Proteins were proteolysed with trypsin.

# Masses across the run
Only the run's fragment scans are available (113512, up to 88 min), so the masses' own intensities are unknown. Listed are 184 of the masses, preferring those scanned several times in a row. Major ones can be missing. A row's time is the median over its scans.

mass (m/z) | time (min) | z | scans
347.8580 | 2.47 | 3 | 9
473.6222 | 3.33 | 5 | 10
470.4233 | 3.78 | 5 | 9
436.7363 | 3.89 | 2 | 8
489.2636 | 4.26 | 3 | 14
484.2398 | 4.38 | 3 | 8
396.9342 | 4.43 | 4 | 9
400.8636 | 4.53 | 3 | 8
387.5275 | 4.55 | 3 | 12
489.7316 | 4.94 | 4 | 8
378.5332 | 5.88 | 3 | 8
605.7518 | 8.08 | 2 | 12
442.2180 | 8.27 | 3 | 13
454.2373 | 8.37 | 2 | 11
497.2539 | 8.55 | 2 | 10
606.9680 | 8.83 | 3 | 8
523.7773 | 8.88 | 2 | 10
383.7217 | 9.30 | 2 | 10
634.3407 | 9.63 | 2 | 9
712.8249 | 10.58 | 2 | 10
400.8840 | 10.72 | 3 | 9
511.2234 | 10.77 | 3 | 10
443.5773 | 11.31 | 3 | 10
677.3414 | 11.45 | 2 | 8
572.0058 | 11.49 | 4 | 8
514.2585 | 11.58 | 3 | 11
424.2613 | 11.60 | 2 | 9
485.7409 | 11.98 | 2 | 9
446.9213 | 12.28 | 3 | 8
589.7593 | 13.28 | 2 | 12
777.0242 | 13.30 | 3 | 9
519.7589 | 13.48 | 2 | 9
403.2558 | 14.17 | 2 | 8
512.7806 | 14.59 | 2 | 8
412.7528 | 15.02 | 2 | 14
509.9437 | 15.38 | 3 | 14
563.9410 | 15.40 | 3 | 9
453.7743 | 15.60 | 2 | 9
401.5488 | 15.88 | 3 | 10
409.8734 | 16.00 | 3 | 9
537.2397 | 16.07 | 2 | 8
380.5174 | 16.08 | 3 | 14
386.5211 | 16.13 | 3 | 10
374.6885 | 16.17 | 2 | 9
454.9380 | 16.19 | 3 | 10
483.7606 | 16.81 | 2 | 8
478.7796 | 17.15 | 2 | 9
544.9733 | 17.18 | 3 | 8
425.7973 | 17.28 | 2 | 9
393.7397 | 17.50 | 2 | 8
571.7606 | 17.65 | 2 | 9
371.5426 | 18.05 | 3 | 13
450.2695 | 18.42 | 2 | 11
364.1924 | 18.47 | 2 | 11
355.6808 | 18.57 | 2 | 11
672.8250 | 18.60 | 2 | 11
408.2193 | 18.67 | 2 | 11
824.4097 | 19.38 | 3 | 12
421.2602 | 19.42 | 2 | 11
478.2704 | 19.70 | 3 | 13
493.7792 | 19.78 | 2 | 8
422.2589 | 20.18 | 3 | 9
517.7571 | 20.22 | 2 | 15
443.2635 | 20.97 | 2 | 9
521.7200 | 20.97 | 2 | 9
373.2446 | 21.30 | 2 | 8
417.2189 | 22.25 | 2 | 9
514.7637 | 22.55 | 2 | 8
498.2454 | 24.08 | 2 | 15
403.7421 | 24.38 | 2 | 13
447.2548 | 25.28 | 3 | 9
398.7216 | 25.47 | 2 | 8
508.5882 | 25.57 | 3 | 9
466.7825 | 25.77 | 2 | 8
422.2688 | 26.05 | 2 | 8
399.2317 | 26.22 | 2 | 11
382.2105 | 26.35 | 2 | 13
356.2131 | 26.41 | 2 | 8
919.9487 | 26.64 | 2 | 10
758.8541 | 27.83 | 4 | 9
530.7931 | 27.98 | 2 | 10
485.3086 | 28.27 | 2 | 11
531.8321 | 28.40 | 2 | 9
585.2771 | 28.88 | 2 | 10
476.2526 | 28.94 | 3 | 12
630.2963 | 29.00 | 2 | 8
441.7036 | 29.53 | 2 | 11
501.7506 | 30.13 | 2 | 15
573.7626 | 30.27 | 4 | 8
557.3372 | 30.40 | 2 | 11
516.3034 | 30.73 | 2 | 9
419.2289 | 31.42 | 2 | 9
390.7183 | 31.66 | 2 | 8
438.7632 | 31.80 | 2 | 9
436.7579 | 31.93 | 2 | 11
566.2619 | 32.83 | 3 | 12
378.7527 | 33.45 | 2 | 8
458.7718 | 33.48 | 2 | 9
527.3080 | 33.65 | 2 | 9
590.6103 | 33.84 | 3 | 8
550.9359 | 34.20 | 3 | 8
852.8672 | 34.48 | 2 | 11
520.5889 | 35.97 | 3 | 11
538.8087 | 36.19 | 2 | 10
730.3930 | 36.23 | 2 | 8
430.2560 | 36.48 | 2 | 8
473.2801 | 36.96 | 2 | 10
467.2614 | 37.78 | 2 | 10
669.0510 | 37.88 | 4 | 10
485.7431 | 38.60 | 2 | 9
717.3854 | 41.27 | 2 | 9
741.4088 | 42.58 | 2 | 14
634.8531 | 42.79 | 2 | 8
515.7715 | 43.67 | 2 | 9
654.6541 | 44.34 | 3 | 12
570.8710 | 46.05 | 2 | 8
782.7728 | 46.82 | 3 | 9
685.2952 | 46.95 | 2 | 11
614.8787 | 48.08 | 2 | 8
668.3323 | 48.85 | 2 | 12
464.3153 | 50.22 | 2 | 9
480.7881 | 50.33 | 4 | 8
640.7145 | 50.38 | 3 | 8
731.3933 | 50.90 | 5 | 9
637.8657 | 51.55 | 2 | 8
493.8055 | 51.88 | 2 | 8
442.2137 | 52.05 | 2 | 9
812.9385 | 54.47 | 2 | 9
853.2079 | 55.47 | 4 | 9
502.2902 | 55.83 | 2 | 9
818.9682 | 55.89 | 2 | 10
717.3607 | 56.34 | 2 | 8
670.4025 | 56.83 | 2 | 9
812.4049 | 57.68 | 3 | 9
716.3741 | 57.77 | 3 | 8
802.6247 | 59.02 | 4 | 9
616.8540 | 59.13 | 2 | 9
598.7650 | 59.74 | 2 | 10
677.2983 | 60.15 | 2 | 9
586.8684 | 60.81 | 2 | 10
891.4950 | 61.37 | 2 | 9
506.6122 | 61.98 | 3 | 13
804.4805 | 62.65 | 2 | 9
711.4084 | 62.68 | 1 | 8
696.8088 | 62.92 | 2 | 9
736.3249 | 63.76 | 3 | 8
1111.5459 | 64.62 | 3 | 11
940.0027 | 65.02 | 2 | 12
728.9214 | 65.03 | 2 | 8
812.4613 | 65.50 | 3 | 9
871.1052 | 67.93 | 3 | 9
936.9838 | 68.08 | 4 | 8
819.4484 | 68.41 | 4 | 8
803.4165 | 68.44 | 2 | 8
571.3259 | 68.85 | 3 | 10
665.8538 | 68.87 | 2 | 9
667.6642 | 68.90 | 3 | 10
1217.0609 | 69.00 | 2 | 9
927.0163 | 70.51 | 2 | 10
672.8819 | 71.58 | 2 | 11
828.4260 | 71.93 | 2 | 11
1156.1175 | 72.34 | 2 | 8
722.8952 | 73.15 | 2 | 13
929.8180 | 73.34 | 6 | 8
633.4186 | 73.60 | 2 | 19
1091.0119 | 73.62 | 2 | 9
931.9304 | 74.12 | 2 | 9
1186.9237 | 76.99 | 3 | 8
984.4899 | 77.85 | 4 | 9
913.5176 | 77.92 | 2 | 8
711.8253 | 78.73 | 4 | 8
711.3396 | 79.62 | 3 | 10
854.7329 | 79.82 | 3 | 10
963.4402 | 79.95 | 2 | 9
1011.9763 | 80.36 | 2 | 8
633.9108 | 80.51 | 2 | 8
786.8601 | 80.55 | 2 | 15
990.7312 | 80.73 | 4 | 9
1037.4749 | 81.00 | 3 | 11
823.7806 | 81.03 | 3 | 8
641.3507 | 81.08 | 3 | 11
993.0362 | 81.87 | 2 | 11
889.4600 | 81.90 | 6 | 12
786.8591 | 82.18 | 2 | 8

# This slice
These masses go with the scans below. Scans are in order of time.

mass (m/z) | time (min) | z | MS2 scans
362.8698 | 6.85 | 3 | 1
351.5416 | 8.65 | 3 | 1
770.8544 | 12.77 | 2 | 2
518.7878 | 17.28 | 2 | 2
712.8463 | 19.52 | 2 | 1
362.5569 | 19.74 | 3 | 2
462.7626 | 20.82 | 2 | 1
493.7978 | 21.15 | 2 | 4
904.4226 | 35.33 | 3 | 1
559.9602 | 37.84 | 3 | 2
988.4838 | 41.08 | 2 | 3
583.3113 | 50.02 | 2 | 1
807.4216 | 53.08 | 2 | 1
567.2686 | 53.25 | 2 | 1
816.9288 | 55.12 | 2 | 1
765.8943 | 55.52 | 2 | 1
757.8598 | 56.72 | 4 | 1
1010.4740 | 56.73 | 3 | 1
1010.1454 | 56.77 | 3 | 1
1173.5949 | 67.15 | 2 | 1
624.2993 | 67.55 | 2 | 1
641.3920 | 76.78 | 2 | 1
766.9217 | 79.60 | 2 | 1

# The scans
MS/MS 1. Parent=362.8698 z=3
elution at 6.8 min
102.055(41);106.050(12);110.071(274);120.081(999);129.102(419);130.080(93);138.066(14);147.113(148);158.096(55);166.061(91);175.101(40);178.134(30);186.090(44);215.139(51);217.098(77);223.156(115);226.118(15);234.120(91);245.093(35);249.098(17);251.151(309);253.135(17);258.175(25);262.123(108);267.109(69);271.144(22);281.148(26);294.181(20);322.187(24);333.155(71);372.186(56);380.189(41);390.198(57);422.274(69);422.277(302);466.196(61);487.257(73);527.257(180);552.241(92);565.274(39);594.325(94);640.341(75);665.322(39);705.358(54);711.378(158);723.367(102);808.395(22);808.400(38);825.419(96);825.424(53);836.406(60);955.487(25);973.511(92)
First choice: LHLEGDFKK - secure
Labelled peaks: 120.081 is immonium F, 129.102 is y1-H2O, 251.151 is b2, 422.277 is y3, 110.071 is immonium H, 147.113 is y1, 223.156 is a2, 723.367 is y6, 594.325 is y5, 973.511 is y8, 487.257 is y8^2+, 705.358 is y6-H2O, 102.055 is immonium E, 665.322 is b6
Further peaks fit a co-eluting peptide: IFNAIHENK (3+, m/z 362.53): 390.198 is y3, 527.257 is y4, 640.341 is y5, 711.378 is y6, 825.419 is y7, 825.424 is b7

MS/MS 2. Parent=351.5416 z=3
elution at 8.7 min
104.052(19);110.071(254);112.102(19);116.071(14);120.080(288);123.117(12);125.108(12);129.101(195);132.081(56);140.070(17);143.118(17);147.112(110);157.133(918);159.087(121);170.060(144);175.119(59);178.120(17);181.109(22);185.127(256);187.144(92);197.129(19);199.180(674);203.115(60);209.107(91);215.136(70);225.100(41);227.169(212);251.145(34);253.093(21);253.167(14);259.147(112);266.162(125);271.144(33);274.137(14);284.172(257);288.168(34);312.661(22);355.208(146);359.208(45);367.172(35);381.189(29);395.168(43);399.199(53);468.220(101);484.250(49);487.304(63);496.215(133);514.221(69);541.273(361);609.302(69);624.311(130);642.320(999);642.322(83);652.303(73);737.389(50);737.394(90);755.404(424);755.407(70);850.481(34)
First choice: ALILTGEAHK - secure
Labelled peaks: 642.320 is y6, 157.133 is a2, 755.404 is y7, 541.273 is y5, 284.172 is y2, 185.127 is b2, 110.071 is immonium H, 129.101 is y1-H2O, 355.208 is y3, 624.311 is y6-H2O, 266.162 is y2-H2O, 147.112 is y1, 187.144 is internal-LT-CO, 737.394 is y7-H2O, 215.136 is internal-LT, 484.250 is y4, 395.168 is internal-GEAH, 850.481 is y8-H2O, 312.661 is y6-H2O^2+, 197.129 is internal-LT-H2O

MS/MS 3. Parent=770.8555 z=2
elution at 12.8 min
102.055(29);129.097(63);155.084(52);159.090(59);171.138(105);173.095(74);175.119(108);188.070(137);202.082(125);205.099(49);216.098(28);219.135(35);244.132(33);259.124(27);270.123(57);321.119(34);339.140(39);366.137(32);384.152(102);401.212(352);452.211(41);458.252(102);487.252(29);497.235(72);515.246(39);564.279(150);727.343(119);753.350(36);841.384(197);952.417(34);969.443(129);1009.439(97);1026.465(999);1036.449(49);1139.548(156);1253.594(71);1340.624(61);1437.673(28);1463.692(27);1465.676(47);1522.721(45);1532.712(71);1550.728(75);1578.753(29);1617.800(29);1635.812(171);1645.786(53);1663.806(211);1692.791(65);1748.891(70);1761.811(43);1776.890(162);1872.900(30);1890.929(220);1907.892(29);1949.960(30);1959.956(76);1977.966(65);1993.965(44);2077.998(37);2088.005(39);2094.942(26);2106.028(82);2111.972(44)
First choice: EASNIGQNYYPER - secure
Labelled peaks: 1026.465 is y8, 401.212 is y3, 841.384 is y6, 1139.548 is y9, 564.279 is y4, 969.443 is y7, 202.082 is internal-SN, 727.343 is y5, 175.119 is y1, 384.152 is b4-H2O, 1009.439 is y8-NH3, 173.095 is a2, 497.235 is b5-H2O, 1253.594 is y10, 1340.624 is y11, 515.246 is b5, 952.417 is y7-NH3, 102.055 is a1, 487.252 is a5

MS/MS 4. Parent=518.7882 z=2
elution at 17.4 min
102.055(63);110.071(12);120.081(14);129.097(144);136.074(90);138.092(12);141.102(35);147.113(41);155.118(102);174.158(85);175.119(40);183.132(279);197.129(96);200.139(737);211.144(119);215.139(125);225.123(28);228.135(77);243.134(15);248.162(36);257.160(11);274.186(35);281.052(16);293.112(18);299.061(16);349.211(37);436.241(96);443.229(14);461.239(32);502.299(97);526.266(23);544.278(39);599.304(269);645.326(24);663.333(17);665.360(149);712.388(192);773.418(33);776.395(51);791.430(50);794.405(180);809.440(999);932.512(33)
First choice: NLPLYSTTK - secure
Labelled peaks: 809.440 is y7, 200.139 is a2, 599.304 is y5, 712.388 is y6, 211.144 is internal-LP, 436.241 is y4, 136.074 is immonium Y, 228.135 is b2, 791.430 is y7-H2O, 147.113 is y1, 349.211 is y3, 248.162 is y2, 461.239 is internal-PLYS, 663.333 is internal-PLYSTT

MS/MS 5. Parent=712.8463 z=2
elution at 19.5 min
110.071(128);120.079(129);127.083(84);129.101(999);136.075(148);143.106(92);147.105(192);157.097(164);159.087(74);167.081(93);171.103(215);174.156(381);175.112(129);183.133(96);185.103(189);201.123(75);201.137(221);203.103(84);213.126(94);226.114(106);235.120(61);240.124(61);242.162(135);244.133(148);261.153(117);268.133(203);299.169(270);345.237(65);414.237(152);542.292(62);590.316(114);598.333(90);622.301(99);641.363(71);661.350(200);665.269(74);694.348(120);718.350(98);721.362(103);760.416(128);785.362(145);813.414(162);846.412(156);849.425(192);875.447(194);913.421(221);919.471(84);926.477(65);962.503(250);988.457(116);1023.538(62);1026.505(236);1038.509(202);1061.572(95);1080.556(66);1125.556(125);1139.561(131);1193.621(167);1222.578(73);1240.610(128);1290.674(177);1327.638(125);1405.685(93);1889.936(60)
First choice: PSTTYDVASLENK - secure
Labelled peaks: 129.101 is y1-H2O, 268.133 is b3-H2O, 1038.509 is y9, 661.350 is y6, 875.447 is y8, 157.097 is a2, 136.075 is immonium Y, 244.133 is y2-NH3, 1139.561 is y10, 760.416 is y7, 1240.610 is y11, 1327.638 is y12, 261.153 is y2, 590.316 is y5, 167.081 is b2-H2O, 665.269 is b6, 1222.578 is y11-H2O

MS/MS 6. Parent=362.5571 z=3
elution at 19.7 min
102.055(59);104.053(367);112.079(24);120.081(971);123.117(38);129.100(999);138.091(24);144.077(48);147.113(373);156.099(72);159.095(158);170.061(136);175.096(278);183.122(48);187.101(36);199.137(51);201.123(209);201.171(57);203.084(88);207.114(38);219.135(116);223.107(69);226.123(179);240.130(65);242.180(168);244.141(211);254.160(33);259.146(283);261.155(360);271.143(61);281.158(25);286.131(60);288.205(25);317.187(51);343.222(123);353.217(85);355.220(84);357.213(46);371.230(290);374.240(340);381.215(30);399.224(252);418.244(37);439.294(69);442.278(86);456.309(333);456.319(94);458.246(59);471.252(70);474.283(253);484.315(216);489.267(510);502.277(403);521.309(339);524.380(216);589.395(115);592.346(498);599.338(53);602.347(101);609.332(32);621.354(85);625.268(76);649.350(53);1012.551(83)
First choice: LKEILDLNK - secure
Labelled peaks: 489.267 is y4, 147.113 is y1, 261.155 is y2, 374.240 is y3, 371.230 is b3, 484.315 is b4, 602.347 is y5, 456.319 is a4, 353.217 is b3-H2O, 471.252 is y4-H2O, 102.055 is immonium E, 357.213 is y3-NH3

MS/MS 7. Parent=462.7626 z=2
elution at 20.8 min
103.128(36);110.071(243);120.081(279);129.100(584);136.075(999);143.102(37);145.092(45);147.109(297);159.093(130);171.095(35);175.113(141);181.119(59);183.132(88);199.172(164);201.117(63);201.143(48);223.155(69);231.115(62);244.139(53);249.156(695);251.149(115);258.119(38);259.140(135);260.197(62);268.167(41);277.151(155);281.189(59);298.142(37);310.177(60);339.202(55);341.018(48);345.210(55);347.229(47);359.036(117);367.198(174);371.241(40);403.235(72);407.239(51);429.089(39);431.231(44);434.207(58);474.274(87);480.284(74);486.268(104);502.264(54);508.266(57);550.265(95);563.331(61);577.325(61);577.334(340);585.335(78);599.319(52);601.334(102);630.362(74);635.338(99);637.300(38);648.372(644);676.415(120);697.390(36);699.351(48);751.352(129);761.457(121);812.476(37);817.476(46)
First choice: YIAPLGYK - secure
Labelled peaks: 136.075 is immonium Y, 249.156 is a2, 648.372 is y6, 577.334 is y5, 367.198 is y3, 277.151 is b2, 259.140 is b2-H2O, 761.457 is y7, 480.284 is y4, 310.177 is y2, 339.202 is internal-APLG, 431.231 is internal-PLGY, 268.167 is internal-PLG

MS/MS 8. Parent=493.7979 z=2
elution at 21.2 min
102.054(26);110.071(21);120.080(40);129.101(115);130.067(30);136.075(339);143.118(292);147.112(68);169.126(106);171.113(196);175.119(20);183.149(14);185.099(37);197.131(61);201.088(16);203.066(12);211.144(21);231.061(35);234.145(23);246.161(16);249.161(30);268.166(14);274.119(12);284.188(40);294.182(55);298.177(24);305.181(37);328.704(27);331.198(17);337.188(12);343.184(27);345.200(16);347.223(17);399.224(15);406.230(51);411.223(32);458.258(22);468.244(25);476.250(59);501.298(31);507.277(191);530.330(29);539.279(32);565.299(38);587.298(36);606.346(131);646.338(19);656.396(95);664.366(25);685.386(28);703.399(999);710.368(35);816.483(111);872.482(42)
First choice: GILPVTTSAK - secure
Labelled peaks: 703.399 is y7, 143.118 is a2, 171.113 is b2, 507.277 is y5, 606.346 is y6, 129.101 is y1-H2O, 816.483 is y8, 147.112 is y1, 406.230 is y4, 305.181 is y3, 685.386 is y7-H2O, 298.177 is internal-PVT, 211.144 is internal-LP, 399.224 is internal-PVTT, 183.149 is internal-LP-CO

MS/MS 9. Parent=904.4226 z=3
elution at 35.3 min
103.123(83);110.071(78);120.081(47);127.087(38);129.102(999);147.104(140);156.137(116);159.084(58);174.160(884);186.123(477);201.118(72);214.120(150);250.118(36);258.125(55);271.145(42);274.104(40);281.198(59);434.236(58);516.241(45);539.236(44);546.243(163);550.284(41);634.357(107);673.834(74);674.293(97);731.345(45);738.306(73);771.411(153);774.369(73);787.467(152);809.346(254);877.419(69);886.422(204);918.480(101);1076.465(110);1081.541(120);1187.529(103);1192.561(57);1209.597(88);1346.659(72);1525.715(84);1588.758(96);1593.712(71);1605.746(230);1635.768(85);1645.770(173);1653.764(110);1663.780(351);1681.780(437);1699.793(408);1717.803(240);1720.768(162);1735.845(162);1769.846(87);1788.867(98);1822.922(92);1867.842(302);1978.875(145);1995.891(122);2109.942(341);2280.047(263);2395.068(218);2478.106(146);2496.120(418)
First choice: NVTDGLNQFDGSDHQYFHSIASTR selected as M+2 - probable
Labelled peaks: 186.123 is a2, 2496.120 is y22, 2109.942 is y18, 1867.842 is y16, 2280.047 is y20, 1605.746 is y14, 2395.068 is y21, 1720.768 is y15, 771.411 is y7, 214.120 is b2, 2478.106 is y22-H2O, 1978.875 is y17-NH3, 1995.891 is y17, 1081.541 is y9, 634.357 is y6, 918.480 is y8, 1209.597 is y10, 110.071 is immonium H, 673.834 is y11^2+, 1346.659 is y11, 434.236 is y4, 120.081 is immonium F, 731.345 is y12^2+, 274.104 is internal-TDG

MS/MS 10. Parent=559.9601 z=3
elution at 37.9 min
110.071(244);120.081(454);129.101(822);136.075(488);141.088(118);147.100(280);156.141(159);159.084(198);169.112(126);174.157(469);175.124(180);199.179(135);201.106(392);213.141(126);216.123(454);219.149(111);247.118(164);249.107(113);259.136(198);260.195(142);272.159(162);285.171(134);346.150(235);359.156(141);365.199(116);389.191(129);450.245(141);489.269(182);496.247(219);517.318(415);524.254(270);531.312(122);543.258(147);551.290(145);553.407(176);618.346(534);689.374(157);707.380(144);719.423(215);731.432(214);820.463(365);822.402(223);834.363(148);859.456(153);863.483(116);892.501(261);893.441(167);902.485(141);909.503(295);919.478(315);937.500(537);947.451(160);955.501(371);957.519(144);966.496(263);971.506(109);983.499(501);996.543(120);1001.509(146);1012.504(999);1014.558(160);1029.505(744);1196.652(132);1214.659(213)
First choice: EAVYSLGHTGLVQFR selected as M+1 - favoured
Labelled peaks: 136.075 is immonium Y, 120.081 is immonium F, 820.463 is y7, 110.071 is immonium H, 719.423 is y6, 1214.659 is y11, 272.159 is a3, 1014.558 is y9, 689.374 is y12^2+, 957.519 is y8, 450.245 is y3, 1196.652 is y11-H2O, 996.543 is y9-H2O

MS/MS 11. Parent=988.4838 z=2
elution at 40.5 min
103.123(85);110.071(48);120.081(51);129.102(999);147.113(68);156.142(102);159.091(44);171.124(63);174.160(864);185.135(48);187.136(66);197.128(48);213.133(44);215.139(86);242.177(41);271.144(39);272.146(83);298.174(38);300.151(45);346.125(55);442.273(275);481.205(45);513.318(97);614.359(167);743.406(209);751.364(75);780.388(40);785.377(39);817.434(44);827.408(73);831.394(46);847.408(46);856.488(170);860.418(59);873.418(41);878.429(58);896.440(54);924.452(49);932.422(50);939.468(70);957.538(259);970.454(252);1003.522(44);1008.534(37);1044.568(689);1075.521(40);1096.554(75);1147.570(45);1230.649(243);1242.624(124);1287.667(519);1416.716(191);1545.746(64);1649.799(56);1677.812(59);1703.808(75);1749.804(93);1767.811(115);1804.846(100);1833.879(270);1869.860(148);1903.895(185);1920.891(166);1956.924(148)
First choice: ITTDEEGWSTLETAPAVR - secure
Labelled peaks: 1044.568 is y10, 1287.667 is y12, 442.273 is y4, 957.538 is y9, 1230.649 is y11, 743.406 is y7, 1416.716 is y13, 856.488 is y8, 614.359 is y6, 513.318 is y5, 215.139 is b2, 1545.746 is y14, 346.125 is internal-TDE, 197.128 is b2-H2O, 159.091 is immonium W, 298.174 is b3-H2O

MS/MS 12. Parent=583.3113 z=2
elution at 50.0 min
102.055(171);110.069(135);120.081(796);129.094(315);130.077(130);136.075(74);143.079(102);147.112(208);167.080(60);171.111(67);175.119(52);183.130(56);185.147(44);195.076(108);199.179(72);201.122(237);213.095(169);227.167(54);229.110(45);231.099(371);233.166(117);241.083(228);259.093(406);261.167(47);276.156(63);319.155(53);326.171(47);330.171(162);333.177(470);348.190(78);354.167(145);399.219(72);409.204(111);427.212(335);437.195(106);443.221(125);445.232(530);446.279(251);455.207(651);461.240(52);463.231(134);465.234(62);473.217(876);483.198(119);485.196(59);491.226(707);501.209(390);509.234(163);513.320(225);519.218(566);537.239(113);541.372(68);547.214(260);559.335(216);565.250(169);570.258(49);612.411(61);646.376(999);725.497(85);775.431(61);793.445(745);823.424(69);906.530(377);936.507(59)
First choice: EELFSIIGEK selected as M+1 - secure
Labelled peaks: 646.376 is y6, 120.081 is immonium F, 793.445 is y7, 333.177 is y3, 259.093 is b2, 906.530 is y8, 231.099 is a2, 241.083 is b2-H2O, 147.112 is y1, 102.055 is a1, 354.167 is b3-H2O, 348.190 is internal-LFS, 276.156 is y2, 775.431 is y7-H2O

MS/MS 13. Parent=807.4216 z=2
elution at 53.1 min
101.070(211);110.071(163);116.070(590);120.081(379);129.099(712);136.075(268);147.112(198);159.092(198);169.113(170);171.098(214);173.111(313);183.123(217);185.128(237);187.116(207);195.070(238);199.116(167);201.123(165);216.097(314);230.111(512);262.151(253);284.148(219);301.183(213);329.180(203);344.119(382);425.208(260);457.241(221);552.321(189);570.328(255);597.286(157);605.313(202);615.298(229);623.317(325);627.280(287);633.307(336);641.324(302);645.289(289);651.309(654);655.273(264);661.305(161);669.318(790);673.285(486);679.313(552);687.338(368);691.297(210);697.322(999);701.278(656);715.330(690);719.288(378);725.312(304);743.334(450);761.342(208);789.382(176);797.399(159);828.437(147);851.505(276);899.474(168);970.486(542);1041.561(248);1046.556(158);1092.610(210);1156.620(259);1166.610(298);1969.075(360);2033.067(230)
First choice: TAGVQIVADDLTVTNP - probable
Labelled peaks: 116.070 is y1, 970.486 is b10, 230.111 is b3, 1166.610 is b12-H2O, 570.328 is b6, 457.241 is b5, 101.070 is immonium Q, 329.180 is b4, 552.321 is b6-H2O

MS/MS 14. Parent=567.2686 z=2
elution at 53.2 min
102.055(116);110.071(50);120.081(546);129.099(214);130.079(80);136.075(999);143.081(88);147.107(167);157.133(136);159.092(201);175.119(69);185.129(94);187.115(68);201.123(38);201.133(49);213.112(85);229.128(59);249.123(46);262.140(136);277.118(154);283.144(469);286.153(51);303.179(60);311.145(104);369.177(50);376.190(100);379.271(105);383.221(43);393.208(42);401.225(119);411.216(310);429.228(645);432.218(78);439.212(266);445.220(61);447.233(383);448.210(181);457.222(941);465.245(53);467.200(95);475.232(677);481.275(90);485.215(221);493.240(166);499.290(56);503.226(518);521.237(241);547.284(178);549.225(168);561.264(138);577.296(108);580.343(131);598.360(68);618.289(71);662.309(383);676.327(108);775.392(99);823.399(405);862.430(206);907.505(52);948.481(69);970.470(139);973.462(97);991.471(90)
First choice: YFFEVWDK - secure
Labelled peaks: 136.075 is immonium Y, 120.081 is immonium F, 283.144 is a2, 823.399 is y6, 159.092 is immonium W, 547.284 is y4, 970.470 is y7, 262.140 is y2, 102.055 is immonium E, 676.327 is y5, 311.145 is b2, 376.190 is internal-FEV
Further peaks fit a co-eluting peptide: QTVGLVLESLTEEQR (3+, m/z 567.97): 175.119 is y1, 303.179 is y2, 432.218 is y3, 499.290 is b5, 561.264 is y4, 598.360 is b6, 662.309 is y5, 775.392 is y6, 862.430 is y7, 991.471 is y8

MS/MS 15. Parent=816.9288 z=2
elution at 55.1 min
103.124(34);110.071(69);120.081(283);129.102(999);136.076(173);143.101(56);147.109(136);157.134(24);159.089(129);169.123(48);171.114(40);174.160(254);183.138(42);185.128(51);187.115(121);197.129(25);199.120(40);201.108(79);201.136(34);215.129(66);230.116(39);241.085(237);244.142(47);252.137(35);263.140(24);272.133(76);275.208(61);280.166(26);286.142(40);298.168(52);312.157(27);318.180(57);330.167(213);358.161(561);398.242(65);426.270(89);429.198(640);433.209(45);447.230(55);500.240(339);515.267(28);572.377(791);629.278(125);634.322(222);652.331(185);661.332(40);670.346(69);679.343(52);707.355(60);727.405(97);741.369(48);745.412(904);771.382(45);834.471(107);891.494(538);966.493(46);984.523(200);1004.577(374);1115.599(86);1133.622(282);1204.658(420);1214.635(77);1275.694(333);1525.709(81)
First choice: [+42.0106]-TDVAAELGFDPSLKK - secure
Labelled peaks: 129.102 is y1-H2O, 572.377 is y5, 429.198 is b4, 358.161 is b3, 891.494 is y8, 1204.658 is y11, 1004.577 is y9, 500.240 is b5, 1275.694 is y12, 120.081 is immonium F, 1133.622 is y10, 241.085 is b2-H2O, 330.167 is a3, 629.278 is b6, 834.471 is y7, 426.270 is internal-PSLK, 275.208 is y2, 318.180 is internal-LGF, 433.209 is internal-LGFD, 286.142 is internal-DVA, 171.114 is internal-VA

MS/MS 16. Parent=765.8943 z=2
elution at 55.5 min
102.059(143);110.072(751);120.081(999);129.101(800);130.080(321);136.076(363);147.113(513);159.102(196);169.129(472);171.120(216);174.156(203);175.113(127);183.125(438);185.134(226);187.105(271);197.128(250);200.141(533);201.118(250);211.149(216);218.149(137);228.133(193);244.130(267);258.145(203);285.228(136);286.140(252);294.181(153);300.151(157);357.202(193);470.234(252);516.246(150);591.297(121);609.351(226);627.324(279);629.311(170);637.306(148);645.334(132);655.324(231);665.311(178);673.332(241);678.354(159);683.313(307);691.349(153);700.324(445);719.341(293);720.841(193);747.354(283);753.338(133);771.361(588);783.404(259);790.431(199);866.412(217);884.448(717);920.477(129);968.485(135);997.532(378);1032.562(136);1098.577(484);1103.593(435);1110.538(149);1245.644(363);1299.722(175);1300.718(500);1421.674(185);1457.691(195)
First choice: N[+0.9840]GIFTLLATEHDAK - probable
Labelled peaks: 120.081 is immonium F, 129.101 is y1-H2O, 110.072 is immonium H, 884.448 is y8, 771.361 is y7, 200.141 is y2-H2O, 147.113 is y1, 1098.577 is y10, 700.324 is y6, 997.532 is y9, 1245.644 is y11, 286.140 is b3, 470.234 is y4, 258.145 is a3, 516.246 is b5-H2O, 218.149 is y2, 591.297 is b11-NH3^2+

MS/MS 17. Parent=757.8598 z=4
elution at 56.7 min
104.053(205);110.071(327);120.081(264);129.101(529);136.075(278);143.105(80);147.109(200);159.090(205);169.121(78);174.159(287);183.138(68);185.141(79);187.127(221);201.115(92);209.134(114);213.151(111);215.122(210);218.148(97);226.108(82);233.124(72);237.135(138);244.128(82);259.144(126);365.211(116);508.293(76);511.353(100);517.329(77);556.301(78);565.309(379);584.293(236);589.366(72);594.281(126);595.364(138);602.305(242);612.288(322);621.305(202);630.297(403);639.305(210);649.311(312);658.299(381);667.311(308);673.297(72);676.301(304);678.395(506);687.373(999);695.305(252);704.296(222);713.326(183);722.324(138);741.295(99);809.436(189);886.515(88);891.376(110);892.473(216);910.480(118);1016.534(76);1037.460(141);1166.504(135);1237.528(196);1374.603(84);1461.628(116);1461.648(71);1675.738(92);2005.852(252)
First choice: HVSLAGLMTIGSWDVSHAEGEENQDFAK - secure
Labelled peaks: 678.395 is b7, 565.309 is b6, 110.071 is immonium H, 120.081 is immonium F, 2005.852 is y18, 892.473 is b9-H2O, 104.053 is immonium M, 159.090 is immonium W, 1237.528 is y11, 809.436 is b8, 1037.460 is y9, 237.135 is b2, 722.324 is y13-H2O^2+, 1166.504 is y10, 910.480 is b9, 1461.628 is y13, 365.211 is y3, 218.148 is y2, 1675.738 is y15, 1374.603 is y12, 508.293 is b5

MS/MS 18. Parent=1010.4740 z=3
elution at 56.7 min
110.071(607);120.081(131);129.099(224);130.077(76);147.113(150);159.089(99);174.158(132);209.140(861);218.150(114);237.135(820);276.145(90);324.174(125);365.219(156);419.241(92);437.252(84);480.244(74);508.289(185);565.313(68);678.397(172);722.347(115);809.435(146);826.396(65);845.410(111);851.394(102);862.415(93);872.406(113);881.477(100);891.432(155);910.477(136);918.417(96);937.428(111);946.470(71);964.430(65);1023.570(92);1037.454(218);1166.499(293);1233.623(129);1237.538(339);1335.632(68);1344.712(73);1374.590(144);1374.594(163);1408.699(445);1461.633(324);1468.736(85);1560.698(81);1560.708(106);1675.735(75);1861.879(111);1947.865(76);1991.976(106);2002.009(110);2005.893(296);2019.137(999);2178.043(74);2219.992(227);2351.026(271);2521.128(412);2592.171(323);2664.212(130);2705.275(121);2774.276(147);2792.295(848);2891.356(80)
First choice: HVSLAGLMTIGSWDVSHAEGEENQDFAK selected as M+1 - secure
Labelled peaks: 209.140 is a2, 2792.295 is y26, 237.135 is b2, 110.071 is immonium H, 2521.128 is y23, 1237.538 is y11, 1461.633 is y13, 2592.171 is y24, 1166.499 is y10, 2351.026 is y21, 2219.992 is y20, 1037.454 is y9, 508.289 is b5, 678.397 is b7, 1374.594 is y12, 365.219 is y3, 147.113 is y1, 2774.276 is y26-H2O, 809.435 is b8, 910.477 is b9, 120.081 is immonium F, 2664.212 is b25, 2705.275 is y25, 722.347 is y6, 218.150 is y2, 1991.976 is b19, 851.394 is y7, 159.089 is immonium W, 1023.570 is b10, 419.241 is b4-H2O, 1468.736 is b14, 437.252 is b4, 1560.698 is y14, 2891.356 is y27, 1675.735 is y15, 2178.043 is b21, 480.244 is y4, 565.313 is b6

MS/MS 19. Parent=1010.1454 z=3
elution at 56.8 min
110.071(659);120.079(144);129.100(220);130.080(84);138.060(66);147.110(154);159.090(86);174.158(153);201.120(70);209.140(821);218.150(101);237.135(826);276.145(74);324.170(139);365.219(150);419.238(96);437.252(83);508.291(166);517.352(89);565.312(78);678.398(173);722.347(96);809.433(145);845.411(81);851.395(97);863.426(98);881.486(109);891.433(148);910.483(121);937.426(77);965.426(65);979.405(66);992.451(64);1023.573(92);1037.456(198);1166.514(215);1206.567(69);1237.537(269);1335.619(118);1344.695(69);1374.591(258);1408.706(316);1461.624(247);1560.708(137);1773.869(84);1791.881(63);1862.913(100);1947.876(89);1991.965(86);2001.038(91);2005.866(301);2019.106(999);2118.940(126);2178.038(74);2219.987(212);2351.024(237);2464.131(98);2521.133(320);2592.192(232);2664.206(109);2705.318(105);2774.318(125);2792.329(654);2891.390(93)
The same neutral mass as scan 17, at another charge and at about the same time. Recurring here: that scan's y2, y3, y9, y10, y11, y12, y13 and y18.
First choice: HVSLAGLMTIGSWDVSHAEGEENQDFAK - secure
Labelled peaks: 237.135 is b2, 209.140 is a2, 110.071 is immonium H, 2792.329 is y26, 2521.133 is y23, 2005.866 is y18, 1237.537 is y11, 1374.591 is y12, 1461.624 is y13, 2351.024 is y21, 2592.192 is y24, 1166.514 is y10, 2219.987 is y20, 1037.456 is y9, 678.398 is b7, 508.291 is b5, 147.110 is y1, 365.219 is y3, 809.433 is b8, 120.079 is immonium F, 324.170 is b3, 1560.708 is y14, 2118.940 is y19, 2774.318 is y26-H2O, 910.483 is b9, 2664.206 is b25, 218.150 is y2, 1862.913 is b18, 2464.131 is y22, 851.395 is y7, 722.347 is y6, 419.238 is b4-H2O, 2891.390 is y27, 1023.573 is b10, 1991.965 is b19, 159.090 is immonium W, 1773.869 is b17-H2O, 437.252 is b4, 565.312 is b6, 2178.038 is b21, 201.120 is y2-NH3, 1791.881 is b17

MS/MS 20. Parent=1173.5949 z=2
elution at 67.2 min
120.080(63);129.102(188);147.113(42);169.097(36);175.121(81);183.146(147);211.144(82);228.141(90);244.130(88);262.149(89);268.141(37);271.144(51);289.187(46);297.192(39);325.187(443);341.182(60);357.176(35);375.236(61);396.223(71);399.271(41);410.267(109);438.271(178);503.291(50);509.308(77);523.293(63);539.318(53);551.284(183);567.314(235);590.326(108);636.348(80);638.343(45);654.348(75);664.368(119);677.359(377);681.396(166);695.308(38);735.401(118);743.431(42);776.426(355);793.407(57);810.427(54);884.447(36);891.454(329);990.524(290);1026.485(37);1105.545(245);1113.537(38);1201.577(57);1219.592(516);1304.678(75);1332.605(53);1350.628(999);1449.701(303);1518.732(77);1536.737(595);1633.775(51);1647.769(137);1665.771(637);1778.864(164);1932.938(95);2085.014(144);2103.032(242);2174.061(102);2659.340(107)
First choice: TAAPLNIESVMNDVDVSSQLSR - probable
Labelled peaks: 1350.628 is y12, 1665.771 is y15, 1536.737 is y14, 1219.592 is y11, 325.187 is internal-PLN, 677.359 is y6, 776.426 is y7, 891.454 is y8, 1449.701 is y13, 990.524 is y9, 1105.545 is y10, 2103.032 is y19, 567.314 is internal-PLNIE, 551.284 is b6-NH3, 438.271 is internal-PLNI, 681.396 is b7, 1778.864 is y16, 2085.014 is b20, 1647.769 is y15-H2O, 664.368 is b7-NH3, 590.326 is y5, 2174.061 is y20, 262.149 is y2, 244.130 is b3, 211.144 is internal-PL, 175.121 is y1, 1518.732 is y14-H2O, 654.348 is internal-PLNIES, 396.223 is internal-APLN, 375.236 is y3, 341.182 is b4, 793.407 is b8-NH3, 1201.577 is y11-H2O, 810.427 is b8, 1332.605 is y12-H2O, 503.291 is y4, 169.097 is internal-AP, 357.176 is internal-NIE

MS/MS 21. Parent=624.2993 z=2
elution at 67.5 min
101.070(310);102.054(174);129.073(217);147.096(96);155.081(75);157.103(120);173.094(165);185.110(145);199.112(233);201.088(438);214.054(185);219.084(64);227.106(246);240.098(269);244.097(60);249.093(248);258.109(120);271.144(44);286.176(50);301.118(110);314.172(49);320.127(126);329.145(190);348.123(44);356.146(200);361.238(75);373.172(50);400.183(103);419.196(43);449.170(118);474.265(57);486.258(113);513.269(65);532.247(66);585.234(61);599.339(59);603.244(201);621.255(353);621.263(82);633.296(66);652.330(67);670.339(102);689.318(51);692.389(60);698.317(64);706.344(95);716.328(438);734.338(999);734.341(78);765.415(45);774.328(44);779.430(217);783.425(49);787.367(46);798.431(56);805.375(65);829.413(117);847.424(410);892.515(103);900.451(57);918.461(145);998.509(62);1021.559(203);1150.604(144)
First choice: unidentified

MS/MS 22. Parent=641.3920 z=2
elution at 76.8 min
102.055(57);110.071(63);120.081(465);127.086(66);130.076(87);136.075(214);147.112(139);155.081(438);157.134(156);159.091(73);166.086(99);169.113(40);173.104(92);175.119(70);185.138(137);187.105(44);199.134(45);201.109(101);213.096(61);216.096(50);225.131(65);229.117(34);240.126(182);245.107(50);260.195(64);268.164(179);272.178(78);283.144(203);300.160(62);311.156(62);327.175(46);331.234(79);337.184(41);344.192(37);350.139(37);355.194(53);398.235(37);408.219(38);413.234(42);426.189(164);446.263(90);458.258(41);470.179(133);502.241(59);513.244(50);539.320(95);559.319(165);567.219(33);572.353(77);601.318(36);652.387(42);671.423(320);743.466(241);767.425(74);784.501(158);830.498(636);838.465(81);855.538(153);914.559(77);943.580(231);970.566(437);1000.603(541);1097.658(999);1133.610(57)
First choice: LAPGLSAIIDALK - secure
Labelled peaks: 1097.658 is y11, 830.498 is y8, 1000.603 is y10, 743.466 is y7, 943.580 is y9, 268.164 is internal-PGL, 157.134 is a2, 147.112 is y1, 539.320 is b6, 446.263 is y4, 331.234 is y3, 260.195 is y2, 355.194 is internal-PGLS

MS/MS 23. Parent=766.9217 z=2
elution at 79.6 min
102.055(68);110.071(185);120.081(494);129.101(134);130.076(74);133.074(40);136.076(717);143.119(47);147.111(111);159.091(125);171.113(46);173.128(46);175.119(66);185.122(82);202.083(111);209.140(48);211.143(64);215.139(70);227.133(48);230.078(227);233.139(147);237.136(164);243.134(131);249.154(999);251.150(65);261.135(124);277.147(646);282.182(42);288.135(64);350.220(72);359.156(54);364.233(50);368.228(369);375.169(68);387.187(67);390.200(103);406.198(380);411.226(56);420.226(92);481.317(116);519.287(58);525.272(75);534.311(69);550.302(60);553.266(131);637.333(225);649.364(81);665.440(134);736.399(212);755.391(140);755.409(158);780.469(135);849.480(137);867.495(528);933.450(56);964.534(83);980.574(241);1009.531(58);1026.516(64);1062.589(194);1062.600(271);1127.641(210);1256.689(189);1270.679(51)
First choice: YLEFISDAIIHVL - secure
Labelled peaks: 136.076 is immonium Y, 867.495 is y8, 120.081 is immonium F, 406.198 is b3, 368.228 is y3, 980.574 is y9, 1127.641 is y10, 1256.689 is y11, 110.071 is immonium H, 849.480 is y8-H2O, 780.469 is y7, 665.440 is y6, 553.266 is b4, 481.317 is y4, 390.200 is internal-LEF, 525.272 is a4, 350.220 is y3-H2O, 102.055 is immonium E, 387.187 is internal-ISDA, 364.233 is internal-IIH

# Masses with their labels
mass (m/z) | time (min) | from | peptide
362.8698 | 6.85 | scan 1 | LHLEGDFKK
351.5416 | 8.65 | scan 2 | ALILTGEAHK
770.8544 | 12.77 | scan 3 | EASNIGQNYYPER
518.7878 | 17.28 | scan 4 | NLPLYSTTK
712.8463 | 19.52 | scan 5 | PSTTYDVASLENK
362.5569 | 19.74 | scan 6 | LKEILDLNK
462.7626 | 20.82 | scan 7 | YIAPLGYK
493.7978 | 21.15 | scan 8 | GILPVTTSAK
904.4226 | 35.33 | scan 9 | NVTDGLNQFDGSDHQYFHSIASTR selected as M+2
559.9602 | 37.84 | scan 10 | EAVYSLGHTGLVQFR selected as M+1 (uncertain)
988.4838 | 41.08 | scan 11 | ITTDEEGWSTLETAPAVR
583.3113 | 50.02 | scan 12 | EELFSIIGEK selected as M+1
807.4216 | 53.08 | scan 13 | TAGVQIVADDLTVTNP
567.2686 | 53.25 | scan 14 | YFFEVWDK
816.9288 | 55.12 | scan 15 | [+42.0106]-TDVAAELGFDPSLKK
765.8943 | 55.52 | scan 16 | N[+0.9840]GIFTLLATEHDAK
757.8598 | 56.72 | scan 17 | HVSLAGLMTIGSWDVSHAEGEENQDFAK
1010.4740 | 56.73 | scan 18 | HVSLAGLMTIGSWDVSHAEGEENQDFAK selected as M+1
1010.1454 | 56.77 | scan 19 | HVSLAGLMTIGSWDVSHAEGEENQDFAK
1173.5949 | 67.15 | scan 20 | TAAPLNIESVMNDVDVSSQLSR
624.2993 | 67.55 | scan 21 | not assigned
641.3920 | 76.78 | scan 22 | LAPGLSAIIDALK
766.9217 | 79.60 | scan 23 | YLEFISDAIIHVL